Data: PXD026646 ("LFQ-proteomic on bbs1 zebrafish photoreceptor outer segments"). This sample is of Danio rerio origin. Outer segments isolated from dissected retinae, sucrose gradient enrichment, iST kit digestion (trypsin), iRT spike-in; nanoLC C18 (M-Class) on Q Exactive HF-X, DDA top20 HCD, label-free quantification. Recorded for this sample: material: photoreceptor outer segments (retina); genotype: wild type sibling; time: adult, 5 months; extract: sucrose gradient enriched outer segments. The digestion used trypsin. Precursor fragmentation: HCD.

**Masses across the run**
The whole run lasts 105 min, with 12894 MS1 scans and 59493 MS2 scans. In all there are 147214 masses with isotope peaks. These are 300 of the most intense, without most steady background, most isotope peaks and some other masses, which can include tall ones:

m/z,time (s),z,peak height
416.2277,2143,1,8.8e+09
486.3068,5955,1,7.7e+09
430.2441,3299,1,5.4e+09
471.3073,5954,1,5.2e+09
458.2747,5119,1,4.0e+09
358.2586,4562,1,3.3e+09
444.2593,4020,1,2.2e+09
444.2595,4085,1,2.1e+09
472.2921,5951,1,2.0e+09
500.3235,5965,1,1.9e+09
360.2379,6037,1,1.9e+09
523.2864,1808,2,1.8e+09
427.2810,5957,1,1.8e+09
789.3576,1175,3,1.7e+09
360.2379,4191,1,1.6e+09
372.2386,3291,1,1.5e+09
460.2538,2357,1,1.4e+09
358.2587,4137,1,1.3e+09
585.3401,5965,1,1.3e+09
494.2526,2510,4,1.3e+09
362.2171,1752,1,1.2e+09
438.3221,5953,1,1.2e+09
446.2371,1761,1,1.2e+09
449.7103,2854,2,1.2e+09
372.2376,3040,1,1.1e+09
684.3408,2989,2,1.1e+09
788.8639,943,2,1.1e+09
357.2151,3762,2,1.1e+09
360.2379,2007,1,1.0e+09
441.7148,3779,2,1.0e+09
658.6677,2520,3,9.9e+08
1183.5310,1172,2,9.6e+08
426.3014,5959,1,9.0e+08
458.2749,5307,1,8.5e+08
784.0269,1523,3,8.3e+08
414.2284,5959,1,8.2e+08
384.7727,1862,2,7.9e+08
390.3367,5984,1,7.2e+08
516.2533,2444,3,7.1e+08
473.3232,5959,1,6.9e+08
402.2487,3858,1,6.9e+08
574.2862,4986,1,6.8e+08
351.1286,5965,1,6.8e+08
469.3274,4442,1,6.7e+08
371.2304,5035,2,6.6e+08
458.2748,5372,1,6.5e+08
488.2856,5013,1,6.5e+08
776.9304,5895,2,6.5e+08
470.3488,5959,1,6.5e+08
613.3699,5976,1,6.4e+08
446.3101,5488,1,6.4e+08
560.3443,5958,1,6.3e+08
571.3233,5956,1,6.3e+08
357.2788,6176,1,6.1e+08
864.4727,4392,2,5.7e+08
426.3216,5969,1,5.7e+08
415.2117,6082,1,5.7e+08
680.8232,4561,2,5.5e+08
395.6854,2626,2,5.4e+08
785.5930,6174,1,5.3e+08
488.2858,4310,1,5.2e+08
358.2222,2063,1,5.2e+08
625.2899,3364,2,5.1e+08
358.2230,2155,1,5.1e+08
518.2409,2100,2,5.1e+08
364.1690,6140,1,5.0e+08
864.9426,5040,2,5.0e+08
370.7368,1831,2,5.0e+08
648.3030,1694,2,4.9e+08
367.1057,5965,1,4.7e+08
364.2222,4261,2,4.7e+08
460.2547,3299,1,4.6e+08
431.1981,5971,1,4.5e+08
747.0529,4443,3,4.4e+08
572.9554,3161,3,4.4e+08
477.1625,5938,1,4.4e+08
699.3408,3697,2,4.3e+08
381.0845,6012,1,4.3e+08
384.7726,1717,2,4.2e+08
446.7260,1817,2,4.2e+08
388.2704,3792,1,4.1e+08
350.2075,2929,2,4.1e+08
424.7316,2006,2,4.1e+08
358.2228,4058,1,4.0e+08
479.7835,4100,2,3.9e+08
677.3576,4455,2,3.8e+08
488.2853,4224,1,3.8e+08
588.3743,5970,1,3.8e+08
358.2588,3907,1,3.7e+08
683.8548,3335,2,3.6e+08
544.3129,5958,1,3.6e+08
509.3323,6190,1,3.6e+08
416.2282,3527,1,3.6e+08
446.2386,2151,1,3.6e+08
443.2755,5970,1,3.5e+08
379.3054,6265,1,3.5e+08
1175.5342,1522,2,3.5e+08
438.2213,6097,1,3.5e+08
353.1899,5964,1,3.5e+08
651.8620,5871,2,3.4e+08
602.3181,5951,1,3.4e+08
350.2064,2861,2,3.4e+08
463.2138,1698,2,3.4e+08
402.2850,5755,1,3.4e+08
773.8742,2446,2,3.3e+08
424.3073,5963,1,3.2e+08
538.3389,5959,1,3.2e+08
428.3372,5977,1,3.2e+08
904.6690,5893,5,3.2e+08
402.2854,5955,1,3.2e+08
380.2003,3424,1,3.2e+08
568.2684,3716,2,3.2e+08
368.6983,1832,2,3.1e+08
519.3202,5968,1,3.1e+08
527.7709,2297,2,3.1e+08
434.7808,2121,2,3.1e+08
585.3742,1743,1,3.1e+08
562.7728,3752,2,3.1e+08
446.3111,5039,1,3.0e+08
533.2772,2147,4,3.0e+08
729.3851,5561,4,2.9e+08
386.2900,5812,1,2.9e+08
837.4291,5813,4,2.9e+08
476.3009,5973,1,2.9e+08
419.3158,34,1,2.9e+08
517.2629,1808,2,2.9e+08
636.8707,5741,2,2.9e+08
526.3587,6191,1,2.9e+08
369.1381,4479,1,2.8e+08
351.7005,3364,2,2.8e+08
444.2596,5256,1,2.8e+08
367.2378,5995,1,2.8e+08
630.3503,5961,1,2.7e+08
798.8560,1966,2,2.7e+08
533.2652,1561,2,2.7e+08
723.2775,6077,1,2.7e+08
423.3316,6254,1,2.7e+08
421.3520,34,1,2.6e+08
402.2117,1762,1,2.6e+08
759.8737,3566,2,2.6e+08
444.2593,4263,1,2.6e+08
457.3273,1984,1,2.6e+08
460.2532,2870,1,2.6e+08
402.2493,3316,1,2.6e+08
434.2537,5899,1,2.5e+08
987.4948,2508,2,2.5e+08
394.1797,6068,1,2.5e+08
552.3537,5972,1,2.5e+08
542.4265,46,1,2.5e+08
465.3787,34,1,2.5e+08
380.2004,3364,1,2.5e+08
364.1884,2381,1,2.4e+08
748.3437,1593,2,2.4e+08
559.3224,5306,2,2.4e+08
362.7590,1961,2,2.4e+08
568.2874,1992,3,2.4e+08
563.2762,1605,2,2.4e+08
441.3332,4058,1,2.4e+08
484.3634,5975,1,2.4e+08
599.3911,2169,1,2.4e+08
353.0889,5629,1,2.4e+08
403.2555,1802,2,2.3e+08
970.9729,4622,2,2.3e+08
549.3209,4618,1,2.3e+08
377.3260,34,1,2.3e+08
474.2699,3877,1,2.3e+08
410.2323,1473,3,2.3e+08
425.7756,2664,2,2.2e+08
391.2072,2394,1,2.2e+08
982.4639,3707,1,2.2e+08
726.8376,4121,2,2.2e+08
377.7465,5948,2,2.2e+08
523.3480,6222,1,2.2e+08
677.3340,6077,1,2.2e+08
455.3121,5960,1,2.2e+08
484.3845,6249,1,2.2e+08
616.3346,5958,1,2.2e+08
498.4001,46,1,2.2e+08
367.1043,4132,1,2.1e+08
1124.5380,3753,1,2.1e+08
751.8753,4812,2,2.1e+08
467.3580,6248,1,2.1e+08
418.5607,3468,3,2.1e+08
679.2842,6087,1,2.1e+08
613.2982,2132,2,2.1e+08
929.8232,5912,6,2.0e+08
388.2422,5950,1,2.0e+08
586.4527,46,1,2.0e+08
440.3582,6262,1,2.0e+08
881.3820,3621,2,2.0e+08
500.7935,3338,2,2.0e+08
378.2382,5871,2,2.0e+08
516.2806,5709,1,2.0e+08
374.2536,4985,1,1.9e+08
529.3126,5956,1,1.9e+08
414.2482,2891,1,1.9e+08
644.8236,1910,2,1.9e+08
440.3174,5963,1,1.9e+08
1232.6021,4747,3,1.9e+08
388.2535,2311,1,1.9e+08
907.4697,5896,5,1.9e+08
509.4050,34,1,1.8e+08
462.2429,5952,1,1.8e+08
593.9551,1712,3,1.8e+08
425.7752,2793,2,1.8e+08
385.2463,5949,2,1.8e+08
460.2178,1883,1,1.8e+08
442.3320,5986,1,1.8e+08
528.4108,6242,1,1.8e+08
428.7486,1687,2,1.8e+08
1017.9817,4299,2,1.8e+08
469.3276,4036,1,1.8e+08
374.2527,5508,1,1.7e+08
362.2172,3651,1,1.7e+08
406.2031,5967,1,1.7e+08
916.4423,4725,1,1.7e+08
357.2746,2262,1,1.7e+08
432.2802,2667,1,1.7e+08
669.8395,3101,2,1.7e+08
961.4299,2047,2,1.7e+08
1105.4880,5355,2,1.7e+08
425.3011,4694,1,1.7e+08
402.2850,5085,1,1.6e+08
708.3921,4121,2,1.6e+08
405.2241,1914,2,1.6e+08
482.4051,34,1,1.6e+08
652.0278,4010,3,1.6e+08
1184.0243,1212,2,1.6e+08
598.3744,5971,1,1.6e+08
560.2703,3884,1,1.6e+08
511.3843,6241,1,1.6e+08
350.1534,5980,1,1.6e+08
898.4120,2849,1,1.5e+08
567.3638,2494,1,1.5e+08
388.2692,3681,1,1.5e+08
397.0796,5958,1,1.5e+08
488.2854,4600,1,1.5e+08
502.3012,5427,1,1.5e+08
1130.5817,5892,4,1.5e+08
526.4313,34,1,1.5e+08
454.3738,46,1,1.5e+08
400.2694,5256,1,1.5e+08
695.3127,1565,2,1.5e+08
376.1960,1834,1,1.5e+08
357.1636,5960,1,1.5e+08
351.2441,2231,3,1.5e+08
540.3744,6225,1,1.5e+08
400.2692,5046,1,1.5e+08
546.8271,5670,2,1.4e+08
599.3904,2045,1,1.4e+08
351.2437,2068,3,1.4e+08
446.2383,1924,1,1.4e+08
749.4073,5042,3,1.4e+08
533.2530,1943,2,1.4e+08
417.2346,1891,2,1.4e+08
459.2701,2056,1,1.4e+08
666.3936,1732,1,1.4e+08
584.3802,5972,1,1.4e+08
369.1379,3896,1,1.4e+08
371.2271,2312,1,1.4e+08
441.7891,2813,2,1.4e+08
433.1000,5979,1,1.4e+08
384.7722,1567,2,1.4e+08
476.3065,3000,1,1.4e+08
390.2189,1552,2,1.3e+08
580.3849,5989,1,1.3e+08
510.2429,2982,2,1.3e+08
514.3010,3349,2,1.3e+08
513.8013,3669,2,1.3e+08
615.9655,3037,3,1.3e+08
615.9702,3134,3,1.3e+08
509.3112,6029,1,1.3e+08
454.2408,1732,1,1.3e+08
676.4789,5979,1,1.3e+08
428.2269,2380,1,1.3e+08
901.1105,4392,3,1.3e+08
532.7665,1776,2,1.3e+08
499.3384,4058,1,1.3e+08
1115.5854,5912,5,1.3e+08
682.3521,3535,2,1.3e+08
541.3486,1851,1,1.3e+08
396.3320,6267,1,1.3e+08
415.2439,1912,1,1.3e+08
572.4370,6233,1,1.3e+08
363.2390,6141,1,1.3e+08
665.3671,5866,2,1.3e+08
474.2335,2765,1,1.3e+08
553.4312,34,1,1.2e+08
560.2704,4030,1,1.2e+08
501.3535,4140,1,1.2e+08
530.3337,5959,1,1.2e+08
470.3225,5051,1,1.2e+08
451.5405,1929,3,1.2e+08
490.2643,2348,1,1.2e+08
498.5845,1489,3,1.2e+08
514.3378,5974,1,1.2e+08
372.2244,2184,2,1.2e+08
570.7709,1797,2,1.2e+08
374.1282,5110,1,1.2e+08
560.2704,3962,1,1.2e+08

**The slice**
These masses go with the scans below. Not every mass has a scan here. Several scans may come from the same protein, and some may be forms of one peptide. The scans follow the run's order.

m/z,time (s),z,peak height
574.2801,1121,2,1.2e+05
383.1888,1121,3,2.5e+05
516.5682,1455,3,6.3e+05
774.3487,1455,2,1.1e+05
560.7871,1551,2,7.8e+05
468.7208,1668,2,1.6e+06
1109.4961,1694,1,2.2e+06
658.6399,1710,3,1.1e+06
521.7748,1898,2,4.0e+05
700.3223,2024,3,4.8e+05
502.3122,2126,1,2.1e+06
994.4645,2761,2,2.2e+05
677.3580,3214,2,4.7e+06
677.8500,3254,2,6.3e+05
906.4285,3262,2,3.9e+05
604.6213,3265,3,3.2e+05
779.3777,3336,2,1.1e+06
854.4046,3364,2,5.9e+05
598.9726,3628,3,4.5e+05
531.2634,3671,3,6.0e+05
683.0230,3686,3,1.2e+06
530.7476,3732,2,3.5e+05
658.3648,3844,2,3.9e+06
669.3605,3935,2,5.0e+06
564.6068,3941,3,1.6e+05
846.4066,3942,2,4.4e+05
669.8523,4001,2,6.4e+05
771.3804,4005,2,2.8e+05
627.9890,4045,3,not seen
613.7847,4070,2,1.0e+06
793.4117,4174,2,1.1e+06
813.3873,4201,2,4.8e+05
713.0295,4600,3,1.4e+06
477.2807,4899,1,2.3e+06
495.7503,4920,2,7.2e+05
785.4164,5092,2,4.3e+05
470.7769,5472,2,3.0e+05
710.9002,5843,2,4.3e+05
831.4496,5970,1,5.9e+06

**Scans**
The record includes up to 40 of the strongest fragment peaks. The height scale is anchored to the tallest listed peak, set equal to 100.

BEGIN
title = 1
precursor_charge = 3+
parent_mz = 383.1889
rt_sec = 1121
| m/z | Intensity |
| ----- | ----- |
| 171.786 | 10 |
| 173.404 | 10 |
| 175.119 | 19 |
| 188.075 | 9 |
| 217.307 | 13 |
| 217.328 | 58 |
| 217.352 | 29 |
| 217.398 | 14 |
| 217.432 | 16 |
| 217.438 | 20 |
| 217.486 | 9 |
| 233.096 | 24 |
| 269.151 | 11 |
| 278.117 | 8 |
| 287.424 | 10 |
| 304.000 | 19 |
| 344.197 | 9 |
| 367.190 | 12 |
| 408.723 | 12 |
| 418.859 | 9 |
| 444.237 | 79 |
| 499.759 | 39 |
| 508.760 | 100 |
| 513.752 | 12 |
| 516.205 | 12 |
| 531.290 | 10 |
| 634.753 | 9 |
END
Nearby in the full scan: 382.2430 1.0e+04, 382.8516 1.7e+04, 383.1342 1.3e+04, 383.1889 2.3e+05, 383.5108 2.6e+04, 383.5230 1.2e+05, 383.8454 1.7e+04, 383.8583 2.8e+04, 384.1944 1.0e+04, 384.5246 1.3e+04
Candidate: MEAERENIR
How sure: 99%
Annotation: 508.760 = y8²⁺; 444.237 = y7²⁺; 499.759 = y8-H2O²⁺; 233.096 = a2; 175.119 = y1; 408.723 = y6²⁺; 531.290 = y4; 344.197 = y5²⁺

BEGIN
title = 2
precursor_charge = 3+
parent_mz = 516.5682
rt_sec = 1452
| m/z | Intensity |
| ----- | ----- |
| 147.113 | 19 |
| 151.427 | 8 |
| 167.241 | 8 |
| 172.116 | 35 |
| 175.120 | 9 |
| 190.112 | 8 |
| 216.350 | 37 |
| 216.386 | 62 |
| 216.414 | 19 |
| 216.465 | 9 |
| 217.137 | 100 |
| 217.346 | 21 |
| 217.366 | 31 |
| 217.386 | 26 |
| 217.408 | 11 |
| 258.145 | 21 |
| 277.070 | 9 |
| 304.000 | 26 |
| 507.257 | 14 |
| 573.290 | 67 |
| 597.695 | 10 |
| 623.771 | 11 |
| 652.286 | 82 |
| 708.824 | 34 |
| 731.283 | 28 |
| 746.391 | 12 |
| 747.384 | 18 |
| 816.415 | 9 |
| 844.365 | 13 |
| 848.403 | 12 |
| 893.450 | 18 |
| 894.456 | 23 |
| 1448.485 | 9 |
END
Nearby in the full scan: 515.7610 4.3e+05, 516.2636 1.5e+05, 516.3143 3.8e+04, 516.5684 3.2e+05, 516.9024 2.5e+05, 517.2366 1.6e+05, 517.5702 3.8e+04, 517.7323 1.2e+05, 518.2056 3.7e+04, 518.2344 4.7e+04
Candidate: MLGGEEDKDPEAEK
How sure: 90%
Annotation: 217.137 = a2; 652.286 = y12²⁺; 573.290 = y5; 708.824 = y13²⁺; 258.145 = y2-H2O; 147.113 = y1; 623.771 = y11²⁺; 816.415 = y7

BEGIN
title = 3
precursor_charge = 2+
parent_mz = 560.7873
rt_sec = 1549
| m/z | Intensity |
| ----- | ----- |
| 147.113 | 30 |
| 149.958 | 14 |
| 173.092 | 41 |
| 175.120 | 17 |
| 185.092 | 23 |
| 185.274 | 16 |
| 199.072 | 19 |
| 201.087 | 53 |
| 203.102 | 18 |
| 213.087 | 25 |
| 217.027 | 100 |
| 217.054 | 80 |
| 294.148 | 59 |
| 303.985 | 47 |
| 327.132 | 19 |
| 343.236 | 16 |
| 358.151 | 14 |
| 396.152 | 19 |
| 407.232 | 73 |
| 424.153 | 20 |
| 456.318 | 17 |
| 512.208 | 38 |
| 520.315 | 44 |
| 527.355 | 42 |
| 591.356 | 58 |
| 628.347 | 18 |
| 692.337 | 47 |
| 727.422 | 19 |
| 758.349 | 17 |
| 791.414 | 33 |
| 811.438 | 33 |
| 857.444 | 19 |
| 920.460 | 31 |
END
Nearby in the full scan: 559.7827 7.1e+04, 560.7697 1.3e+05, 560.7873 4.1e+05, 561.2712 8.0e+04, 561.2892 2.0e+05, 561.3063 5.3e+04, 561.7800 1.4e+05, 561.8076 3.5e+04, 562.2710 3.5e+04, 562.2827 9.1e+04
Candidate: ETNNAAIIM(ox)K
How sure: 95%
Annotation: 407.232 = y3; 294.148 = y2; 591.356 = y5; 520.315 = y4; 527.355 = y5-CH4SO; 512.208 = b5-H2O; 147.113 = y1; 213.087 = b2-H2O; 327.132 = b3-H2O; 203.102 = a2; 456.318 = y4-CH4SO; 343.236 = y3-CH4SO

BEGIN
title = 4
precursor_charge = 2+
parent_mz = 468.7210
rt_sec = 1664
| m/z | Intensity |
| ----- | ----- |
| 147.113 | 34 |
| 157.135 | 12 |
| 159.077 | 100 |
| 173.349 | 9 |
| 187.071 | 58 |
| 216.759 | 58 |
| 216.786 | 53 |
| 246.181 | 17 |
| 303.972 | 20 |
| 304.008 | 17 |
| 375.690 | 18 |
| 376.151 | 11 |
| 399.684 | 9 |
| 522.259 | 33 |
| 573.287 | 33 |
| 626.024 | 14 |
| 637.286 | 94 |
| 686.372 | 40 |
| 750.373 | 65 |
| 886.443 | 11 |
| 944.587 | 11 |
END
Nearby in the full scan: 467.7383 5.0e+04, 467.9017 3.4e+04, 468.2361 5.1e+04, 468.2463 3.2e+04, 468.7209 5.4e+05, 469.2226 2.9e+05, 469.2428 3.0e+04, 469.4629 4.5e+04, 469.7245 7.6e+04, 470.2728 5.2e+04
Candidate: DALDM(ox)EVK
How sure: 99%
Annotation: 159.077 = a2; 637.286 = y5; 750.373 = y6; 187.071 = b2; 686.372 = y6-CH4SO; 147.113 = y1; 573.287 = y5-CH4SO; 522.259 = y4; 375.690 = y6²⁺; 246.181 = y2; 376.151 = int(LDM(ox))

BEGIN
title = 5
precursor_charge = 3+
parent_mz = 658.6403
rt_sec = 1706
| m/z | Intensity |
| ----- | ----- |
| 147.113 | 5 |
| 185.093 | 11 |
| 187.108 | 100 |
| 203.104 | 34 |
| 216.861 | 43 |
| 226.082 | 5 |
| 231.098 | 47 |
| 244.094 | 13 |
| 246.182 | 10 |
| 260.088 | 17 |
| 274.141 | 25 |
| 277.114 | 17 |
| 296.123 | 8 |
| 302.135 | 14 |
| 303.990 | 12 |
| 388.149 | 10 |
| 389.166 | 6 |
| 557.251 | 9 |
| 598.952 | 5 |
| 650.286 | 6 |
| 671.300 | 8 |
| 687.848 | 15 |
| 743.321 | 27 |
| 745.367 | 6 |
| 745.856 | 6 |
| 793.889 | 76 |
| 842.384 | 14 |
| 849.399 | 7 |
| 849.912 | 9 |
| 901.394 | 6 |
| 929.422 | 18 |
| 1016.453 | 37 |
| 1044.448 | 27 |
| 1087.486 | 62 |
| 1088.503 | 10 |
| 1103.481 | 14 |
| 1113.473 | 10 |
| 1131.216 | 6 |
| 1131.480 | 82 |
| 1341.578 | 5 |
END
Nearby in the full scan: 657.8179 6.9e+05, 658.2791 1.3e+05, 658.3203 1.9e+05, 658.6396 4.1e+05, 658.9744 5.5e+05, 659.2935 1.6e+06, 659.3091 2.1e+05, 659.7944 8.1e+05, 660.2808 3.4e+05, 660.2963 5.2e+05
Candidate: SGDQPDGGAAERTEEVEVK
How sure: 90%
Annotation: 793.889 = y15²⁺; 260.088 = b3; 687.848 = y13²⁺; 246.182 = y2; 388.149 = b4; 849.399 = y16-NH3²⁺; 745.367 = y14²⁺; 147.113 = y1

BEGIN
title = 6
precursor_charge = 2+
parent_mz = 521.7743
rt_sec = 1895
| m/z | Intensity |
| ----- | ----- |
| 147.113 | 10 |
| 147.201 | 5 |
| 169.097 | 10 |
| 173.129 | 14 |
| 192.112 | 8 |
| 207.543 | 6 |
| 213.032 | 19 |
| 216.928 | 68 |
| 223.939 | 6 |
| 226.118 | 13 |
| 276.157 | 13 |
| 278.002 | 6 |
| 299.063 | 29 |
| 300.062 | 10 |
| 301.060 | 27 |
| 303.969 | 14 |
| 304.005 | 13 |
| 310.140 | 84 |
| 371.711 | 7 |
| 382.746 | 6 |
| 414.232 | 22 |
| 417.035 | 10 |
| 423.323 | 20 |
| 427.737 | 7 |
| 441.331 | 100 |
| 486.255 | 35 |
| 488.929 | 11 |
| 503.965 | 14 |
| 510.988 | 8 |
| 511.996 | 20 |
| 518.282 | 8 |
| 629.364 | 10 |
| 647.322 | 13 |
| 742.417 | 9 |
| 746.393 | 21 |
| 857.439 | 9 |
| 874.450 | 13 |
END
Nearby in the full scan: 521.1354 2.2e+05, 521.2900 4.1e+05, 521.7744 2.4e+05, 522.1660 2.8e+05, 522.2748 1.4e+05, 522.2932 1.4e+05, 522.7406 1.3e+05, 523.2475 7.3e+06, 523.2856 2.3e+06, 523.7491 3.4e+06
Candidate: APQVELEEK
How sure: 99%
Annotation: 486.255 = y8²⁺; 746.393 = y6; 874.450 = y7; 647.322 = y5; 276.157 = y2; 147.113 = y1; 169.097 = b2; 518.282 = y4

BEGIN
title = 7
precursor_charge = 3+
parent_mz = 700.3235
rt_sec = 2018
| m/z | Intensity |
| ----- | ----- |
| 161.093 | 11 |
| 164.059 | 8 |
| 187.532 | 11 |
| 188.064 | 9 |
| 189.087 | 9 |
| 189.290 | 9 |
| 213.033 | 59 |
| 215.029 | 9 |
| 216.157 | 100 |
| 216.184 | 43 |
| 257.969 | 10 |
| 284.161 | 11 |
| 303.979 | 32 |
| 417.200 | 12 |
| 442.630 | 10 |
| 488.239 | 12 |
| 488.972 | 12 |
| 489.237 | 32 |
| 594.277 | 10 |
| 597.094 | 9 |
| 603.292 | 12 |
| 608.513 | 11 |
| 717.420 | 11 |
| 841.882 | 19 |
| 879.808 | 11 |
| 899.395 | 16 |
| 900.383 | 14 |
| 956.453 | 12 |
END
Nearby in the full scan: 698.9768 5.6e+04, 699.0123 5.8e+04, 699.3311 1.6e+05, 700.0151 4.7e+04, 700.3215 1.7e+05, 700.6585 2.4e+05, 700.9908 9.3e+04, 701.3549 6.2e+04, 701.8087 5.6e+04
Candidate: TSLDFSENHNGSIGHSGPSR
How sure: 60%
Annotation: 841.882 = y16²⁺; 899.395 = y17²⁺; 417.200 = b4; 603.292 = y12²⁺; 161.093 = a2; 284.161 = b3-H2O; 594.277 = y12-H2O²⁺; 189.087 = b2

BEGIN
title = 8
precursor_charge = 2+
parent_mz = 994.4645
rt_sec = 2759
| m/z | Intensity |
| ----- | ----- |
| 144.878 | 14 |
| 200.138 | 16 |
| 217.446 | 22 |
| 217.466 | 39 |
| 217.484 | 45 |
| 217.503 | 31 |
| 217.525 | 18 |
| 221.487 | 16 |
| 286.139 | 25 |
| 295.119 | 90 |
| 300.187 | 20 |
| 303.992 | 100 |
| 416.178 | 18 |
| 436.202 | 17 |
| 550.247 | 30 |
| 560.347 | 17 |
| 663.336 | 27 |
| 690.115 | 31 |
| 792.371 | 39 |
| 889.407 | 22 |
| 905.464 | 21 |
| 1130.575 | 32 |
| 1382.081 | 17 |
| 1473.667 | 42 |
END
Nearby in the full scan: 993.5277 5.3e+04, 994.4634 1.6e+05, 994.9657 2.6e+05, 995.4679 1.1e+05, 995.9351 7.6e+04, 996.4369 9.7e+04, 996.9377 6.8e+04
Candidate: AVDSAAGGDNGPALELNSDSK
How sure: 90%
Annotation: 1473.667 = y15; 792.371 = y7; 1130.575 = y11; 550.247 = y5; 663.336 = y6; 286.139 = b3; 905.464 = y8; 436.202 = y4

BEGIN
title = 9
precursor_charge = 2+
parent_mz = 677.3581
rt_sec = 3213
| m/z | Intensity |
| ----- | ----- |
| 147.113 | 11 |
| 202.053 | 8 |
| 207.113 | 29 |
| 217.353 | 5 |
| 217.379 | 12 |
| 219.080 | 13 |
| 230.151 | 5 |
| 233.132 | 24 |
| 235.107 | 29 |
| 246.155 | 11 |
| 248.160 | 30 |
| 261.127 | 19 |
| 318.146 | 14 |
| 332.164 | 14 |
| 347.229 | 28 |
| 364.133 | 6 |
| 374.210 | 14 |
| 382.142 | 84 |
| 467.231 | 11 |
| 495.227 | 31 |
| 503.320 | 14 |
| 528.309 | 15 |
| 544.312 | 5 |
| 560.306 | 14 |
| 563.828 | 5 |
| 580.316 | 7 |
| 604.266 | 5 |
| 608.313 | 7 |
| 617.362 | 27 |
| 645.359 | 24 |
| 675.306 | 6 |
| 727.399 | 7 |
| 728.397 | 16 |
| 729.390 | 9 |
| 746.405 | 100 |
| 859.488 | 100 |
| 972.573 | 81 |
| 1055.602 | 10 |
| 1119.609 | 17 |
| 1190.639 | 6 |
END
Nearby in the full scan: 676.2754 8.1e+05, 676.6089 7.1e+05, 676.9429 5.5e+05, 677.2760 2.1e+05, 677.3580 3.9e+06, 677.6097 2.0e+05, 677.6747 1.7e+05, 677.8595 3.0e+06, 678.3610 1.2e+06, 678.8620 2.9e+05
Candidate: YAM(ox)LIENGVVTK
How sure: 99%
Annotation: 859.488 = y8; 746.405 = y7; 382.142 = b3; 972.573 = y9; 495.227 = b4; 248.160 = y2; 207.113 = a2; 235.107 = b2; 347.229 = y3; 617.362 = y6; 645.359 = prec-CH4SO²⁺; 233.132 = int(M(ox)L-CO); 261.127 = int(M(ox)L); 1119.609 = y10; 728.397 = y7-H2O; 528.309 = y10-CH4SO²⁺; 374.210 = int(M(ox)LI); 503.320 = y5; 332.164 = int(AM(ox)L); 560.306 = y10²⁺; 318.146 = b3-CH4SO; 219.080 = int(AM(ox)); 147.113 = y1; 467.231 = a4; 1055.602 = y10-CH4SO; 608.313 = b5; 580.316 = a5; 1190.639 = y11; 364.133 = b3-H2O; 230.151 = y2-H2O; 544.312 = b5-CH4SO

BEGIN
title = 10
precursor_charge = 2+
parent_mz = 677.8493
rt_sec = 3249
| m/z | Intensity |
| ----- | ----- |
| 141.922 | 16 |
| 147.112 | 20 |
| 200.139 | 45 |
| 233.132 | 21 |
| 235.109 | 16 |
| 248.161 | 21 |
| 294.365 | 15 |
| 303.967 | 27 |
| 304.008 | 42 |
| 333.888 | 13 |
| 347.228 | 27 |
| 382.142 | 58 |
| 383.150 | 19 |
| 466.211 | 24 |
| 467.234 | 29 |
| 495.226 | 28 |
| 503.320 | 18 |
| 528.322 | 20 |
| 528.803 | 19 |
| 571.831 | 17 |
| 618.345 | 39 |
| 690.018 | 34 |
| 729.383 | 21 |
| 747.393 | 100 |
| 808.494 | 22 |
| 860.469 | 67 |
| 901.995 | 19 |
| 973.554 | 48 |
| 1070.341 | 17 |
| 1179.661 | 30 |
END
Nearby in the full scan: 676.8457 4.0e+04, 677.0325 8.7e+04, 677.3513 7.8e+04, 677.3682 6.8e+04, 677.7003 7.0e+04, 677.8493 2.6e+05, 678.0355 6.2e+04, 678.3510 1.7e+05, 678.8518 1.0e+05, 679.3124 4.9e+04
Relative to scan 9, this peptide measures about 0.98 Da heavier. Recurring here: scan 9's b2, b3, b4, y1, y2, y3 and y5. Shifted by that mass: that scan's y6 to 618.345, y7 to 747.393, y8 to 860.469, y9 to 973.554.
Candidate: YAM(ox)LIEN(deam)GVVTK
How sure: 99%
Annotation: 747.393 = y7; 860.469 = y8; 382.142 = b3; 973.554 = y9; 618.345 = y6; 467.234 = a4; 495.226 = b4; 347.228 = y3; 729.383 = y7-H2O; 248.161 = y2; 147.112 = y1; 503.320 = y5; 235.109 = b2

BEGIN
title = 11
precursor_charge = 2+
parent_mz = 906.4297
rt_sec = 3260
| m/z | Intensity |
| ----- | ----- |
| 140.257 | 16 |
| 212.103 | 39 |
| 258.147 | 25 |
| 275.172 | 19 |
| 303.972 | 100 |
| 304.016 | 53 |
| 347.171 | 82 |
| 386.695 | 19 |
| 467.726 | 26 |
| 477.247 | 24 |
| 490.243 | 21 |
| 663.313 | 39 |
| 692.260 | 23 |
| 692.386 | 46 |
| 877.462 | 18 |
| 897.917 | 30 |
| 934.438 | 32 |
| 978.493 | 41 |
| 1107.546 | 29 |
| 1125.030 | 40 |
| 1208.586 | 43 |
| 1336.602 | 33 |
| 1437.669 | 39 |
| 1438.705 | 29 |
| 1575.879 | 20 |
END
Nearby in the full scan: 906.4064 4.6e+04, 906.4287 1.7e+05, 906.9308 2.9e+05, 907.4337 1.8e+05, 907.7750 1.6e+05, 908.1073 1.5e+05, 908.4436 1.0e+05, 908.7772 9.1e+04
Candidate: GPGYTQTETTLGEAMQK
How sure: 99%
Annotation: 1208.586 = y11; 978.493 = y9; 212.103 = b3; 663.313 = y6; 1437.669 = y13; 897.917 = prec-NH3²⁺; 1107.546 = y10; 258.147 = y2-NH3; 477.247 = y4; 275.172 = y2; 877.462 = y8

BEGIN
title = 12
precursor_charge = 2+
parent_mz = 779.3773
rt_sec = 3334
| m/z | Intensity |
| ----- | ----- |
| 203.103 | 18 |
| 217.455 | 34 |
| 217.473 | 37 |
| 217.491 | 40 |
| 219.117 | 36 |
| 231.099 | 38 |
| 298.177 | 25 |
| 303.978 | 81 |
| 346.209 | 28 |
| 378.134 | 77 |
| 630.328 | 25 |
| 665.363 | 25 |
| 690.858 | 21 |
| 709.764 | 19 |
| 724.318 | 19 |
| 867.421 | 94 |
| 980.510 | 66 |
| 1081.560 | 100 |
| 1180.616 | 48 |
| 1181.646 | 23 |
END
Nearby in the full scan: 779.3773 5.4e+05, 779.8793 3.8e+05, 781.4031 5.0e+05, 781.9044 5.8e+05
Candidate: TEM(ox)VTISDTFAAQK
How sure: 99%
Annotation: 1081.560 = y10; 867.421 = y8; 378.134 = b3; 980.510 = y9; 1180.616 = y11; 231.099 = b2; 346.209 = y3; 665.363 = y6; 203.103 = a2

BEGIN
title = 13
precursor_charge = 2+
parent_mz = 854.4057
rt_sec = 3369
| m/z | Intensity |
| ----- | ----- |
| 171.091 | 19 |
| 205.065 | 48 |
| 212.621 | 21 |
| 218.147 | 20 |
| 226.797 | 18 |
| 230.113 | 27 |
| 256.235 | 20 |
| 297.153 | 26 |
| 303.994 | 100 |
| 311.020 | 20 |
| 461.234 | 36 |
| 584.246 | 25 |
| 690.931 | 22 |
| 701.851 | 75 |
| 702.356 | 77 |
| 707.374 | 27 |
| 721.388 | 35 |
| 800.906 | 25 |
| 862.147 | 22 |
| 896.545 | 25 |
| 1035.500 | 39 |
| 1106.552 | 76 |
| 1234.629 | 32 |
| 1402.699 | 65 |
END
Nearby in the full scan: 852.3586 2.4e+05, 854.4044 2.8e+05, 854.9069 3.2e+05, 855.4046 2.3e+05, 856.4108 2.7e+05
Candidate: GM(ox)TPAQADAQFLENAK
How sure: 99%
Annotation: 702.356 = y13²⁺ 13C; 1106.552 = y10; 701.851 = y13²⁺; 1402.699 = y13; 205.065 = b2; 1035.500 = y9; 461.234 = y4; 721.388 = y6; 297.153 = int(PAQ); 584.246 = b6-H2O; 218.147 = y2

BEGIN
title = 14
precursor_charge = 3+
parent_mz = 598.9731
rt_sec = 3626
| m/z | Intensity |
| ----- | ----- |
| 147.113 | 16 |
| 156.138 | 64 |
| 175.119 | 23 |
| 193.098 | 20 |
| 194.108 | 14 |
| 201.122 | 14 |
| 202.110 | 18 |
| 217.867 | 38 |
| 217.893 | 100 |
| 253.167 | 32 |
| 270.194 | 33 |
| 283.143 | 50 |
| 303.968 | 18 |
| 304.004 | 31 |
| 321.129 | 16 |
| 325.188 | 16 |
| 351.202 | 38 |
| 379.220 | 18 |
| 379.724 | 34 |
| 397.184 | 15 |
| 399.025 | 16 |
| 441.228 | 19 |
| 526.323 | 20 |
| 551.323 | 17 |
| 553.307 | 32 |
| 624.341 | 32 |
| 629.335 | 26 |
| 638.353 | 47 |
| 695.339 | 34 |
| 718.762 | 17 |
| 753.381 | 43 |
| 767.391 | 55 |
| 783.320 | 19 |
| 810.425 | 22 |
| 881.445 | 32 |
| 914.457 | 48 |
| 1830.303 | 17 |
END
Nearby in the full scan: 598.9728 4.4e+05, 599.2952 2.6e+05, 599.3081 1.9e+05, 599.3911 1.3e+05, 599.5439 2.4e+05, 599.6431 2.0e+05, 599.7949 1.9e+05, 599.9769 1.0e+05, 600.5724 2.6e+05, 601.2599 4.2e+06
Candidate: IRPGEAEQFESTVGFK
How sure: 99%
Annotation: 767.391 = y7; 914.457 = y8; 638.353 = y6; 753.381 = b7; 351.202 = y3; 270.194 = b2; 624.341 = b6; 881.445 = b8; 553.307 = b5; 253.167 = b2-NH3; 175.119 = b3-H2O²⁺; 441.228 = b8²⁺; 551.323 = y5; 147.113 = y1; 201.122 = int(TV)

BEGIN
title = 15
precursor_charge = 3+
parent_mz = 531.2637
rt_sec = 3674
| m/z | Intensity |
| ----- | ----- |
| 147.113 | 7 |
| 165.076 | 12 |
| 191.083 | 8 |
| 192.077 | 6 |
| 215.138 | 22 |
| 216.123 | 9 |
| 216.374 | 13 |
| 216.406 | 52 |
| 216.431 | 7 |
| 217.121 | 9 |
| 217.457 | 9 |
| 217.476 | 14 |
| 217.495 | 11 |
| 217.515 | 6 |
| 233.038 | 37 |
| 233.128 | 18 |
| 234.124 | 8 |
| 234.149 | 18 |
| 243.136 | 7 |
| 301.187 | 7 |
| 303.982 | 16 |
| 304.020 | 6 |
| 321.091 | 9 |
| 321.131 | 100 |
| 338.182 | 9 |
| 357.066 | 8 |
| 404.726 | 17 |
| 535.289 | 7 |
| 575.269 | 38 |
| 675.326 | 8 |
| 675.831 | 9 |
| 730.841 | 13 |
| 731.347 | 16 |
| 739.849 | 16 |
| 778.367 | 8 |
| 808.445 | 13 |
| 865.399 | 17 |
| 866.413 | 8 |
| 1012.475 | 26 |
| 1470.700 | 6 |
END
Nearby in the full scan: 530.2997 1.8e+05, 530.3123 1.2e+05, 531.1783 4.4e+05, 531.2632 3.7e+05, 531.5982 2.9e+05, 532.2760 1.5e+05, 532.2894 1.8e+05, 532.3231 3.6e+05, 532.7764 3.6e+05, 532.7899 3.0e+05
Candidate: IESIHFSDQFSGPK
How sure: 99%
Annotation: 575.269 = y10²⁺; 1012.475 = y9; 215.138 = a2; 865.399 = y8; 739.849 = y13²⁺; 731.347 = y13-H2O²⁺ 13C; 730.841 = y13-H2O²⁺; 338.182 = int(SIH); 675.831 = y12²⁺ 13C; 675.326 = y12²⁺; 778.367 = y7; 535.289 = y5; 301.187 = y3; 147.113 = y1; 243.136 = b2

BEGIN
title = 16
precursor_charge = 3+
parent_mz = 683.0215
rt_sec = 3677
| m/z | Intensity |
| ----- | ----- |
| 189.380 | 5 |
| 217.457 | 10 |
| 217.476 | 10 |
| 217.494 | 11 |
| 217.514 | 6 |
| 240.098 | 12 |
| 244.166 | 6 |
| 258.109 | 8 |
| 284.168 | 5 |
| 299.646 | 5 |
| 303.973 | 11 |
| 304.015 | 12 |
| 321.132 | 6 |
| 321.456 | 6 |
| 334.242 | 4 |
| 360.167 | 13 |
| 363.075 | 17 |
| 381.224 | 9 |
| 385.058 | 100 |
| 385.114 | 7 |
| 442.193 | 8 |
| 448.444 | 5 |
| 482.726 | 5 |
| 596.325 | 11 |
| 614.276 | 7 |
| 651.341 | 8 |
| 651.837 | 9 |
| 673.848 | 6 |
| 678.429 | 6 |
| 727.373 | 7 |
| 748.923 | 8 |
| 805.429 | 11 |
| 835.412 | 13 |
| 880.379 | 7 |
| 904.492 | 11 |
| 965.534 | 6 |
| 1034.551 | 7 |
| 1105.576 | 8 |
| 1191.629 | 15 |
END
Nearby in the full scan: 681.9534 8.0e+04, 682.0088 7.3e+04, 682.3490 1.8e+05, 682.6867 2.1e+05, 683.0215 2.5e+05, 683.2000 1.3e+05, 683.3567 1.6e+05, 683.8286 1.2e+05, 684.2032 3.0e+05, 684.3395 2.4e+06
Candidate: EQEQVIQPEESAALLPHK selected as M+1
How sure: 90%
Annotation: 1191.629 = y11; 240.098 = b2-H2O; 596.325 = y11²⁺; 651.837 = y12-NH3²⁺; 381.224 = y3; 258.109 = b2; 651.341 = y12-H2O²⁺; 727.373 = b6; 614.276 = b5; 965.534 = y9; 678.429 = y6; 284.168 = y2

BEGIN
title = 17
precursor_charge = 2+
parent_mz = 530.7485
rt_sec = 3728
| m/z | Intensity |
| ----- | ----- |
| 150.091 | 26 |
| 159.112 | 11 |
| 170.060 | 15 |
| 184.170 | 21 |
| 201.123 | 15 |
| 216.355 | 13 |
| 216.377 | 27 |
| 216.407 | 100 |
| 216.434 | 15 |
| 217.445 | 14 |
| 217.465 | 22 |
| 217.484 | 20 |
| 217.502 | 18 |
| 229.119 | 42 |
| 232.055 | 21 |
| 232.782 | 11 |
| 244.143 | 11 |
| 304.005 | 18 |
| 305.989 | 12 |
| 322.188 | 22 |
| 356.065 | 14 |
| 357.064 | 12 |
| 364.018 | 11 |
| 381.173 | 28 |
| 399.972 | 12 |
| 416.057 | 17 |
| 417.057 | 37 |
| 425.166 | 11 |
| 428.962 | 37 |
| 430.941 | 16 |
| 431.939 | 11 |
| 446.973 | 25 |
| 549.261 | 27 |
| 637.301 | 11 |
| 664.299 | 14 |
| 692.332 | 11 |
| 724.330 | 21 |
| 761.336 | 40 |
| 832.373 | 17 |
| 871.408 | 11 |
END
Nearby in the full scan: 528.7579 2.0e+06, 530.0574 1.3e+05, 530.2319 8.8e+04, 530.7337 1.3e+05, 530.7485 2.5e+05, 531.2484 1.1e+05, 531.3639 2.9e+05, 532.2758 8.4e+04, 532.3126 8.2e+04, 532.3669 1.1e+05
Candidate: LDAPDWMGR
How sure: 99%
Annotation: 229.119 = b2; 761.336 = y6; 381.173 = y6²⁺; 549.261 = y4; 832.373 = y7; 201.123 = a2

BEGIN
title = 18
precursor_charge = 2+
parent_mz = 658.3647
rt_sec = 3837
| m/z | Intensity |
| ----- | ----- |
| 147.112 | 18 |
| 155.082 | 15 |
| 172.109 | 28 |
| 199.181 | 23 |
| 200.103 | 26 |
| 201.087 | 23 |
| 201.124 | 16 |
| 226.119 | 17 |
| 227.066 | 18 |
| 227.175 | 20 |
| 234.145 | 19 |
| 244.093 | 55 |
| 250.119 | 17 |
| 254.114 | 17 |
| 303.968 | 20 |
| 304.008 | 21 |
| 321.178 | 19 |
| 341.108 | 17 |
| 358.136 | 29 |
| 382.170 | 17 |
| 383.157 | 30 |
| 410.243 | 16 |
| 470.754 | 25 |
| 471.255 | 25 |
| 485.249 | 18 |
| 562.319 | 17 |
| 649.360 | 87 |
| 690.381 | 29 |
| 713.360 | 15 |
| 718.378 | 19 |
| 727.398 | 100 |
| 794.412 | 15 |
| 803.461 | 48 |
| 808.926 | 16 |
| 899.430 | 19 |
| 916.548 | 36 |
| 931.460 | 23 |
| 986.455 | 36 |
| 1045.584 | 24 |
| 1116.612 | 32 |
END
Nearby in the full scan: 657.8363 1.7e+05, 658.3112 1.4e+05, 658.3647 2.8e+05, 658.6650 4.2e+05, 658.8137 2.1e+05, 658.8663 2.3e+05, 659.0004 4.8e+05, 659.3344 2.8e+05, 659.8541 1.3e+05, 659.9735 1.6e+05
Candidate: QAAEILQQLSSK
How sure: 99%
Annotation: 649.360 = prec-H2O²⁺; 803.461 = y7; 916.548 = y8; 1116.612 = y10; 383.157 = b4-NH3; 690.381 = y6; 172.109 = a2; 200.103 = b2; 1045.584 = y9; 201.087 = int(AE); 199.181 = int(IL-CO); 227.175 = int(IL); 321.178 = y3; 234.145 = y2; 147.112 = y1; 382.170 = b4-H2O; 562.319 = y5; 254.114 = b3-NH3
Likely interfering peptide: LSESGELDYFR, 2+, precursor 658.31. Ions: 201.124 = b2; 485.249 = y3; 713.360 = y5; 899.430 = y7; 986.455 = y8

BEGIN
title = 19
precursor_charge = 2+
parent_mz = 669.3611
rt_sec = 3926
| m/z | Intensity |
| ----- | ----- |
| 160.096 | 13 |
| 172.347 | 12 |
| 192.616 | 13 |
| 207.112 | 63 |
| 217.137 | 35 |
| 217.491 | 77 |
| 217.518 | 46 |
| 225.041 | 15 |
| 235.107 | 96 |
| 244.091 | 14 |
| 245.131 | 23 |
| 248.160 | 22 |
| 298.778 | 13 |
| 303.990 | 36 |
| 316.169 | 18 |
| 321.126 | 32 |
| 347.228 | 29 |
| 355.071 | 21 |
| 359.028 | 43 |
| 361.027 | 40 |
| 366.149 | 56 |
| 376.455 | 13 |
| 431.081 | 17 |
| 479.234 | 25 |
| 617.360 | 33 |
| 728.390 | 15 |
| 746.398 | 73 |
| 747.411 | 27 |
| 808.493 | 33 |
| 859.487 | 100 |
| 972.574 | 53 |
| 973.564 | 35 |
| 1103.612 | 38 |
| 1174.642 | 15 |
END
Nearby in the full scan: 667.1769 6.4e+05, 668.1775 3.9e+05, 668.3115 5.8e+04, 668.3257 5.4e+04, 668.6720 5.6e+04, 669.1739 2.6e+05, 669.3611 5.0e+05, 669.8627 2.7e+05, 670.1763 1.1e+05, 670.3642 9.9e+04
Compared with scan 9, the neutral mass is about 15.99 Da lighter. The peaks in common include scan 9's b2, y2, y3, y6, y7, y8 and y9. Shifted by that mass: that scan's b3 to 366.149, b4 to 479.234, y10 to 1103.612, y11 to 1174.642.
Candidate: YAMLIENGVVTK
How sure: 99%
Annotation: 859.487 = y8; 235.107 = b2; 746.398 = y7; 207.112 = a2; 366.149 = b3; 972.574 = y9; 1103.612 = y10; 217.137 = int(ML-CO); 617.360 = y6; 347.228 = y3; 479.234 = b4; 245.131 = int(ML); 248.160 = y2; 316.169 = int(AML); 1174.642 = y11; 728.390 = y7-H2O; 244.091 = int(EN)

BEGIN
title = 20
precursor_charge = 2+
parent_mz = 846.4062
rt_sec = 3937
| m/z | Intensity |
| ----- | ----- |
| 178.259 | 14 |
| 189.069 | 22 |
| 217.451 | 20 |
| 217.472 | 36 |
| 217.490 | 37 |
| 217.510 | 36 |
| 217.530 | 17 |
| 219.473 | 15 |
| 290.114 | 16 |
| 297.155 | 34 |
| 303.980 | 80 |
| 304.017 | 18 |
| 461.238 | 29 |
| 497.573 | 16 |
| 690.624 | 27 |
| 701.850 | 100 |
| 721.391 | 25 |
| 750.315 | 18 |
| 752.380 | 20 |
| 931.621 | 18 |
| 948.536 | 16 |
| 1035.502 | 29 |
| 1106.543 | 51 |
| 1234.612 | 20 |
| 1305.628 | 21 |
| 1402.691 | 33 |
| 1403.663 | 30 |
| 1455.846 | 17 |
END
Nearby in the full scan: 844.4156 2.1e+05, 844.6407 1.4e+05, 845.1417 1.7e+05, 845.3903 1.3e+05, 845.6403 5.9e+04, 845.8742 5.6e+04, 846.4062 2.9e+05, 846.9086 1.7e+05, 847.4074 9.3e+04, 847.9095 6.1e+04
Relative to scan 13, this peptide measures about 16.00 Da lighter. The peaks in common include scan 13's y4, y6, y9, y10, y13 and y13²⁺. Moved by the same mass: scan 13's b2 to 189.069.
Candidate: GMTPAQADAQFLENAK
How sure: 99%
Annotation: 701.850 = y13²⁺; 1106.543 = y10; 297.155 = int(PAQ); 1402.691 = y13; 1035.502 = y9; 461.238 = y4; 721.391 = y6; 189.069 = b2; 1305.628 = y12; 752.380 = y14²⁺; 1234.612 = y11; 290.114 = b3

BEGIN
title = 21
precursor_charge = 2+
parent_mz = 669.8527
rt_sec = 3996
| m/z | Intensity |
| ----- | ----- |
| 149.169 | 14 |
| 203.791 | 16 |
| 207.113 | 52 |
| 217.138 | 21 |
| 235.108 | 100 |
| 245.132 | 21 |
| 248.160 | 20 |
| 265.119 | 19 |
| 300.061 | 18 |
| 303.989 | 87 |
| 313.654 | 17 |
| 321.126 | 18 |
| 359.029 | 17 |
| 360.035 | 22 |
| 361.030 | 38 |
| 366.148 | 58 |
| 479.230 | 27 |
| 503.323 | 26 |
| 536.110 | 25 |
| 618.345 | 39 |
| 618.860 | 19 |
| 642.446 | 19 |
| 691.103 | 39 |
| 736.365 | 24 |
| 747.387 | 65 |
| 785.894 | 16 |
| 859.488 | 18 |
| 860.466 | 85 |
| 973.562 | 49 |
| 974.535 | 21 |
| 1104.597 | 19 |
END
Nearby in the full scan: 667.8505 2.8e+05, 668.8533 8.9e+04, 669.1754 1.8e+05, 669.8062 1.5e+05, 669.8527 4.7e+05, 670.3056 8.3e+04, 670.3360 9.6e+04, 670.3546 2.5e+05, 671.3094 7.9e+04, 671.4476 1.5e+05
Against scan 19, the neutral mass is about 0.98 Da heavier. Shared peaks include that scan's b2, b3, b4 and y2. Shifted by that mass: that scan's y6 to 618.345, y7 to 747.387, y8 to 860.466, y9 to 973.562, y10 to 1104.597.
Candidate: YAMLIEN(deam)GVVTK
How sure: 98%
Annotation: 235.108 = b2; 860.466 = y8; 747.387 = y7; 366.148 = b3; 207.113 = a2; 973.562 = y9; 618.345 = y6; 479.230 = b4; 503.323 = y5; 217.138 = int(ML-CO); 245.132 = int(ML); 248.160 = y2; 1104.597 = y10

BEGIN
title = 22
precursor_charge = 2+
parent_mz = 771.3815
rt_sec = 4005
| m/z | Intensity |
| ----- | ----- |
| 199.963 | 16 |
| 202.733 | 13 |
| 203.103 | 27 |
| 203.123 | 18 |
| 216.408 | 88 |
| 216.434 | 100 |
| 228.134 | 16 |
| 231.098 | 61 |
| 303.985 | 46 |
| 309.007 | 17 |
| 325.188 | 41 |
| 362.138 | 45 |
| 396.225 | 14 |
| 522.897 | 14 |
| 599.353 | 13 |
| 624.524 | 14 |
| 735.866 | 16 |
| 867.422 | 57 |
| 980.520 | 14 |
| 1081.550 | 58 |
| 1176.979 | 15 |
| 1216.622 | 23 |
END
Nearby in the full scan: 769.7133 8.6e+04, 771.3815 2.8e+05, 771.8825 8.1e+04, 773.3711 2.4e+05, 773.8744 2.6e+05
Relative to scan 12, the neutral mass is about 15.99 Da lighter. Recurring here: that scan's b2, y8, y9 and y10. Shifted by that mass: scan 12's b3 to 362.138.
Candidate: TEMVTISDTFAAQK
How sure: 90%
Annotation: 231.098 = b2; 1081.550 = y10; 867.422 = y8; 362.138 = b3; 203.103 = a2; 980.520 = y9

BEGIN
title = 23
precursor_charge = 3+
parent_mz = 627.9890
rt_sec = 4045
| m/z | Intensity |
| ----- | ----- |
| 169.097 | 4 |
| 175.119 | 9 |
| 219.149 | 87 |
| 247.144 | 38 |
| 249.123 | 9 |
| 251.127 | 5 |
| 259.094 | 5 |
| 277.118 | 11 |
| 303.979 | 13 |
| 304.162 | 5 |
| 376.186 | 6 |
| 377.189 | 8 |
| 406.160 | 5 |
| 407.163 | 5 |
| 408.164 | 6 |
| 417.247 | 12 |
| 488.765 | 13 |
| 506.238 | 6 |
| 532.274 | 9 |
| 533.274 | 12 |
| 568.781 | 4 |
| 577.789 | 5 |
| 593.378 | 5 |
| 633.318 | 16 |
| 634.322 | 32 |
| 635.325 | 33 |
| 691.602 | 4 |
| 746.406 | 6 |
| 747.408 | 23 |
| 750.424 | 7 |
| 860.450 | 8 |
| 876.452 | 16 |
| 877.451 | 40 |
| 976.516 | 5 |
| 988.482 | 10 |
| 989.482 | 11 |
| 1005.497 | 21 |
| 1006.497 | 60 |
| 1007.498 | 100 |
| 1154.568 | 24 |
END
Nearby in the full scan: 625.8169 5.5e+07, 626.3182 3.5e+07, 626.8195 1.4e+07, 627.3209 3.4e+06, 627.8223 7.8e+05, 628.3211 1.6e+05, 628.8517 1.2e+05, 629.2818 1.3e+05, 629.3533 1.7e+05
Candidate: unknown

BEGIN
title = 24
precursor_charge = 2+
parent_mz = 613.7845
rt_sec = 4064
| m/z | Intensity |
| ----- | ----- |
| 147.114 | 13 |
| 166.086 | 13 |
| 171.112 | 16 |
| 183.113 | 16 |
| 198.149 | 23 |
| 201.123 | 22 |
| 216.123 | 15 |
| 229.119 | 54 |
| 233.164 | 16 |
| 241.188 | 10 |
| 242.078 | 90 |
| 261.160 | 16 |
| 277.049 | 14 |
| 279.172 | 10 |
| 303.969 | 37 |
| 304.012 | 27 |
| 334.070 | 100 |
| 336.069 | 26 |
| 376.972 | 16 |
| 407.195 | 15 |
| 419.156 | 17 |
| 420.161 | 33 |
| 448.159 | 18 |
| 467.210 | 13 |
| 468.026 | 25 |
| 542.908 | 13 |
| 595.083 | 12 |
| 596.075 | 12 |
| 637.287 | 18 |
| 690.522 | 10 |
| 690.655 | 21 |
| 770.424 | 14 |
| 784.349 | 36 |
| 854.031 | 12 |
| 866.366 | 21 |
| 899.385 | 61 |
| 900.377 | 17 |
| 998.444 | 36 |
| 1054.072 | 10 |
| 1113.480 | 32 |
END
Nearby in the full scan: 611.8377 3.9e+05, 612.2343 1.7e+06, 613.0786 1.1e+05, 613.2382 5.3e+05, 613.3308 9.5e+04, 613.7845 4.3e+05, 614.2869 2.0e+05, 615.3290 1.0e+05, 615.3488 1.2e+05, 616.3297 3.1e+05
Candidate: LDVDFTEMEK
How sure: 99%
Annotation: 899.385 = y7; 229.119 = b2; 998.444 = y8; 784.349 = y6; 1113.480 = y9; 201.123 = a2; 637.287 = y5; 407.195 = y3; 147.114 = y1

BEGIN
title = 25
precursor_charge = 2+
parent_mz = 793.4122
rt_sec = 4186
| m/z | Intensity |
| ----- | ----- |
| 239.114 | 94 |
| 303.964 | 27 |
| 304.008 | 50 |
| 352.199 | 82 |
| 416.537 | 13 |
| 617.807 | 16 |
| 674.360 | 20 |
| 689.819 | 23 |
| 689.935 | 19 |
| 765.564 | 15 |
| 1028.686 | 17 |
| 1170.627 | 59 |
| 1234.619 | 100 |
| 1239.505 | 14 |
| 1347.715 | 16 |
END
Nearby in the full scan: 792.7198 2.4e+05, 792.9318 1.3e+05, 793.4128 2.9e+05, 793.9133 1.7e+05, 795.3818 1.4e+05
Candidate: THLPGFIQM(ox)AGELR
How sure: 60%
Annotation: 1234.619 = y11; 239.114 = b2; 352.199 = b3; 1170.627 = y11-CH4SO; 674.360 = y12²⁺; 617.807 = y11²⁺; 1347.715 = y12

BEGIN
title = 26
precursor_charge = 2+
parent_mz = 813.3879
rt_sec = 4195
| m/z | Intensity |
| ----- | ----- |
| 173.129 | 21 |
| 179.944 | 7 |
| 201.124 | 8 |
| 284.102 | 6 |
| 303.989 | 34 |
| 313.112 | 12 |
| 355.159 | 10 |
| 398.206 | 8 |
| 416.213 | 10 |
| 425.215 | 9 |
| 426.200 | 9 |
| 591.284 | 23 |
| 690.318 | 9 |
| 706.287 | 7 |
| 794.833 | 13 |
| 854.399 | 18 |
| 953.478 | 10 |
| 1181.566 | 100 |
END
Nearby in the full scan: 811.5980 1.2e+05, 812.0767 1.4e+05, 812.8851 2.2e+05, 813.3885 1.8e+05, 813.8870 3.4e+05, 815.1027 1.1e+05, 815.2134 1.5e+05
Candidate: SLDGAPMVNISDYSR selected as M+1
How sure: 90%
Annotation: 1181.566 = y10; 591.284 = y10²⁺; 173.129 = a2; 854.399 = y7; 355.159 = b4-H2O; 953.478 = y8; 425.215 = y3; 426.200 = b5-H2O; 201.124 = b2

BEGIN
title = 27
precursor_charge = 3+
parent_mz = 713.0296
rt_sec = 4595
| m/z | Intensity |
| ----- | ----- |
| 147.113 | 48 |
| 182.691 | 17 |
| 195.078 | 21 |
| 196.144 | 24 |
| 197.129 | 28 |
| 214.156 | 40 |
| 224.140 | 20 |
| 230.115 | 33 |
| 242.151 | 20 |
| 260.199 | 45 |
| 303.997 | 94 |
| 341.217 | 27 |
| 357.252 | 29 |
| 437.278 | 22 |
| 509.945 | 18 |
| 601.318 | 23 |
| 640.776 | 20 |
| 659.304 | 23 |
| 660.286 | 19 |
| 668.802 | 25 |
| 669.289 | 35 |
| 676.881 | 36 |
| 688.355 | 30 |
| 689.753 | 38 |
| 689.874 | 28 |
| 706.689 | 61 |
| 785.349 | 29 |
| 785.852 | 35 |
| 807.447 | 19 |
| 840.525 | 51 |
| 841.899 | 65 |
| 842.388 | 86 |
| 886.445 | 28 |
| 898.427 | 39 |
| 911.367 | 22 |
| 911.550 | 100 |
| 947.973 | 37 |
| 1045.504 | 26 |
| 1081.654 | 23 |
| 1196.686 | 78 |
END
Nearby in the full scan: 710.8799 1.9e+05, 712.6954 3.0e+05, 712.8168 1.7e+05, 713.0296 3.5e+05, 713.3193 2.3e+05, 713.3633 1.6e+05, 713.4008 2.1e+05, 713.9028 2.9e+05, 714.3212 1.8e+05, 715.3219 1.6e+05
Candidate: QLVILEEEHEDISPEDLK selected as M+1
How sure: 99%
Annotation: 841.899 = y14²⁺; 706.689 = prec-H2O³⁺; 147.113 = y1; 260.199 = y2; 214.156 = a2; 898.427 = y15²⁺; 947.973 = y16²⁺; 785.852 = y13²⁺ 13C; 688.355 = y6; 785.349 = y13²⁺; 341.217 = b3; 1045.504 = y9; 601.318 = y5; 437.278 = b4-NH3; 242.151 = b2; 224.140 = b2-H2O; 807.447 = b7-H2O

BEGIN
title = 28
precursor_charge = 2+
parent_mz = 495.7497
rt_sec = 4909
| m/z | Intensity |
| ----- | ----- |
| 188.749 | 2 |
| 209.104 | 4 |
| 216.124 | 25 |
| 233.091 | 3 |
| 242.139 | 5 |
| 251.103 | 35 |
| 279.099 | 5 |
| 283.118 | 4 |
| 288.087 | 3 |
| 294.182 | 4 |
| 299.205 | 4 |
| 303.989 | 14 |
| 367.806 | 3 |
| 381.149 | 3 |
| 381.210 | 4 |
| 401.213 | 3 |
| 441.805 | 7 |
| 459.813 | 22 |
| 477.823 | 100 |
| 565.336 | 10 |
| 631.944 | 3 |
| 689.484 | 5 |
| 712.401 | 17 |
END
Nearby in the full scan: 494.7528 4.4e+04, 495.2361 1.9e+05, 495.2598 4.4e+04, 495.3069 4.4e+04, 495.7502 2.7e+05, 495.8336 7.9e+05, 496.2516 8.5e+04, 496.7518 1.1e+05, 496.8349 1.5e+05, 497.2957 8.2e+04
Candidate: DYFALSFK
How sure: 99%
Annotation: 251.103 = a2; 712.401 = y6; 565.336 = y5; 279.099 = b2; 294.182 = y2; 381.210 = y3

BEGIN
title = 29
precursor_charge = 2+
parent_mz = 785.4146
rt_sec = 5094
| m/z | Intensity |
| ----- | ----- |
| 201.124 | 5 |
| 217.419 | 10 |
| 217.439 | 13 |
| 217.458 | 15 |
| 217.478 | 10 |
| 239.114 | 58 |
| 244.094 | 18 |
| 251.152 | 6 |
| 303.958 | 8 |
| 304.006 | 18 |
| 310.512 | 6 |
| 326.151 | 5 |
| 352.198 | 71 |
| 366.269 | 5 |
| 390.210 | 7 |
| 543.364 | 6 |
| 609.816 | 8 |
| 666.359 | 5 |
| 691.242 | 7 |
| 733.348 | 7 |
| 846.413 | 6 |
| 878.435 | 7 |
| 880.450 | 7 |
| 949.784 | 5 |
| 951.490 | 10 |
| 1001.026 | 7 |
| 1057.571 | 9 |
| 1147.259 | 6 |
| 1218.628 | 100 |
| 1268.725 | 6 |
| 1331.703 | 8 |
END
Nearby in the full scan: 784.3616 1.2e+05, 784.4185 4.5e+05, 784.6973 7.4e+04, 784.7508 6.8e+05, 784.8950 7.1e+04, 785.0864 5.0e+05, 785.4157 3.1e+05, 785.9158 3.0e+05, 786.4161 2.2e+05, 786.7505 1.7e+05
Candidate: THLPGFIQMAGELR
How sure: 60%
Annotation: 1218.628 = y11; 352.198 = b3; 239.114 = b2; 609.816 = y11²⁺; 1331.703 = y12; 251.152 = int(HL); 666.359 = y12²⁺

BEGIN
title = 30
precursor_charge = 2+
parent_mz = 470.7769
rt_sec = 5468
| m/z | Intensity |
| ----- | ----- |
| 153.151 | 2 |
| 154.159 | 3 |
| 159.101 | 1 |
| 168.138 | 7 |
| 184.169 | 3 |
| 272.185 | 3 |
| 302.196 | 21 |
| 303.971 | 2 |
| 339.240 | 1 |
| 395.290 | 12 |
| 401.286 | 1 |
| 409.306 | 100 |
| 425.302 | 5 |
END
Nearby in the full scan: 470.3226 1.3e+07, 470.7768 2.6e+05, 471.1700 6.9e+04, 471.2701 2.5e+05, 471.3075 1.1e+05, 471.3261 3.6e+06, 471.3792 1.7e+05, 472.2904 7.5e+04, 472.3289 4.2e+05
Candidate: PDVDIILR
How sure: 30%
Annotation: 401.286 = y3

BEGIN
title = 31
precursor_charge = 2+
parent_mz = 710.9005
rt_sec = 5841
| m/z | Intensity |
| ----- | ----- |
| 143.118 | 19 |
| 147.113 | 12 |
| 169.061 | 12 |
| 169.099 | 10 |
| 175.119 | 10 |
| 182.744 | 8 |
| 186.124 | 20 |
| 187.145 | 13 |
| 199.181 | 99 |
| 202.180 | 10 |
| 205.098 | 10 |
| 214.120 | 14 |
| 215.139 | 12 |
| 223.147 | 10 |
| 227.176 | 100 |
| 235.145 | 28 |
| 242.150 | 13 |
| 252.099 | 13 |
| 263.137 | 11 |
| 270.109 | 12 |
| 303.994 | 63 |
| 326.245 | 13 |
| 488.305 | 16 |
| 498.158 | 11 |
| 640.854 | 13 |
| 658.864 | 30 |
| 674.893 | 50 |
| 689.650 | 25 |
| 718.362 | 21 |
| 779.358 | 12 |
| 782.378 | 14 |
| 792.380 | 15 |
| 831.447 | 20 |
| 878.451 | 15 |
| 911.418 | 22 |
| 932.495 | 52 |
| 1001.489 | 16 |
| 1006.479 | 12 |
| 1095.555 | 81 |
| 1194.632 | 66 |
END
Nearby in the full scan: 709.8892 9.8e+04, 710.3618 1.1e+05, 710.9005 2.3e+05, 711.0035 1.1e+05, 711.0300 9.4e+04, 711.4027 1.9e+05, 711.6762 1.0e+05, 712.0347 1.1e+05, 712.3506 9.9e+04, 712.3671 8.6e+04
Candidate: LIVYTIDDLIDK
How sure: 99%
Annotation: 227.176 = b2; 199.181 = a2; 1095.555 = y9; 1194.632 = y10; 932.495 = y8; 235.145 = int(VY-CO); 718.362 = y6; 831.447 = y7; 488.305 = y4; 326.245 = b3; 187.145 = int(TI-CO); 215.139 = int(TI); 147.113 = y1; 263.137 = int(VY)

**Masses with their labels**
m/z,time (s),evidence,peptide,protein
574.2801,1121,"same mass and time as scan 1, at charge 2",MEAERENIR,cplx2a
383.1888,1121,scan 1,MEAERENIR,cplx2a
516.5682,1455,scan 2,MLGGEEDKDPEAEK,cplx2a
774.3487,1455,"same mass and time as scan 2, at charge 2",MLGGEEDKDPEAEK,cplx2a
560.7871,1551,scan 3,ETNNAAIIM(ox)K,gmfb
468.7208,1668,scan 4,DALDM(ox)EVK,sh3gl2a
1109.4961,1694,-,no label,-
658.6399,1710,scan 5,SGDQPDGGAAERTEEVEVK,wu:fi46h04
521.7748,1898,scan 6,APQVELEEK,wu:fi46h04
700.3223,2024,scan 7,TSLDFSENHNGSIGHSGPSR (uncertain),"sh3gl2a, if the peptide is right"
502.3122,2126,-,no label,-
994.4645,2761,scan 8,AVDSAAGGDNGPALELNSDSK,wu:fi46h04
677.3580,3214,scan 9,YAM(ox)LIENGVVTK,prdx5
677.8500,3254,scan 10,YAM(ox)LIEN(deam)GVVTK,prdx5
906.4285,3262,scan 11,GPGYTQTETTLGEAMQK,sh3gl2a
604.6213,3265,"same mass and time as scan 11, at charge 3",GPGYTQTETTLGEAMQK,sh3gl2a
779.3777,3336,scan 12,TEM(ox)VTISDTFAAQK,wu:fi46h04
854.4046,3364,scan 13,GM(ox)TPAQADAQFLENAK,wu:fi46h04
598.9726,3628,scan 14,IRPGEAEQFESTVGFK,wu:fi46h04
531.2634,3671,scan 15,IESIHFSDQFSGPK,ccdc47
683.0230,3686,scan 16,EQEQVIQPEESAALLPHK selected as M+1,wu:fi46h04
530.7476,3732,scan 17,LDAPDWMGR,necap1
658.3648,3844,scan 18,QAAEILQQLSSK,sh3gl2a
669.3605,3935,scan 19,YAMLIENGVVTK,prdx5
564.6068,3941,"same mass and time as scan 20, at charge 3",GMTPAQADAQFLENAK,wu:fi46h04
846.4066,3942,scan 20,GMTPAQADAQFLENAK,wu:fi46h04
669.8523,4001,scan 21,YAMLIEN(deam)GVVTK,prdx5
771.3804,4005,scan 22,TEMVTISDTFAAQK,wu:fi46h04
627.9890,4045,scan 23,no label,-
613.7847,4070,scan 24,LDVDFTEMEK,sh3gl2a
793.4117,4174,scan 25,THLPGFIQM(ox)AGELR (uncertain),"prdx5, if the peptide is right"
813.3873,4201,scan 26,SLDGAPMVNISDYSR selected as M+1,wu:fi46h04
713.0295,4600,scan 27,QLVILEEEHEDISPEDLK selected as M+1,gmfb
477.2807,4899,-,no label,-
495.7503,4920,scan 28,DYFALSFK,wu:fi46h04
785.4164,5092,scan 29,THLPGFIQMAGELR (uncertain),"prdx5, if the peptide is right"
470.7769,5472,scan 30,PDVDIILR (only a guess),"abhd10b, if the peptide is right"
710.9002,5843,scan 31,LIVYTIDDLIDK,abhd10b
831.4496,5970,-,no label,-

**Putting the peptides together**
- Scans 1 and 2: 2 peptides of Complexin 2 (cplx2a, Q6DHG4). These scans cover residues 19-32 and 56-64 of its 133 residues.
- Scans 3 and 27: 2 peptides of Glia maturation factor (gmfb, Q7ZUD3). These scans cover residues 26-35 and 41-58 of its 142 residues.
- Scans 4, 11, 18 and 24: 4 peptides of SH3 domain-containing GRB2-like 2a, endophilin A1 (sh3gl2a, Q803T6). These scans cover residues 29-38, 83-99, 129-136 and 228-239 of its 347 residues. Scan 7 may belong here too.
- Scans 5, 6, 8, 12, 13, 14, 16, 20, 22, 26 and 28: 9 peptides of Band 4.1-like protein 2 isoform X1 (wu:fi46h04, A0AC58I782). These scans cover residues 138-156, 213-230, 277-284, 404-419, 479-494, 570-614 and 941-954 of its 1072 residues.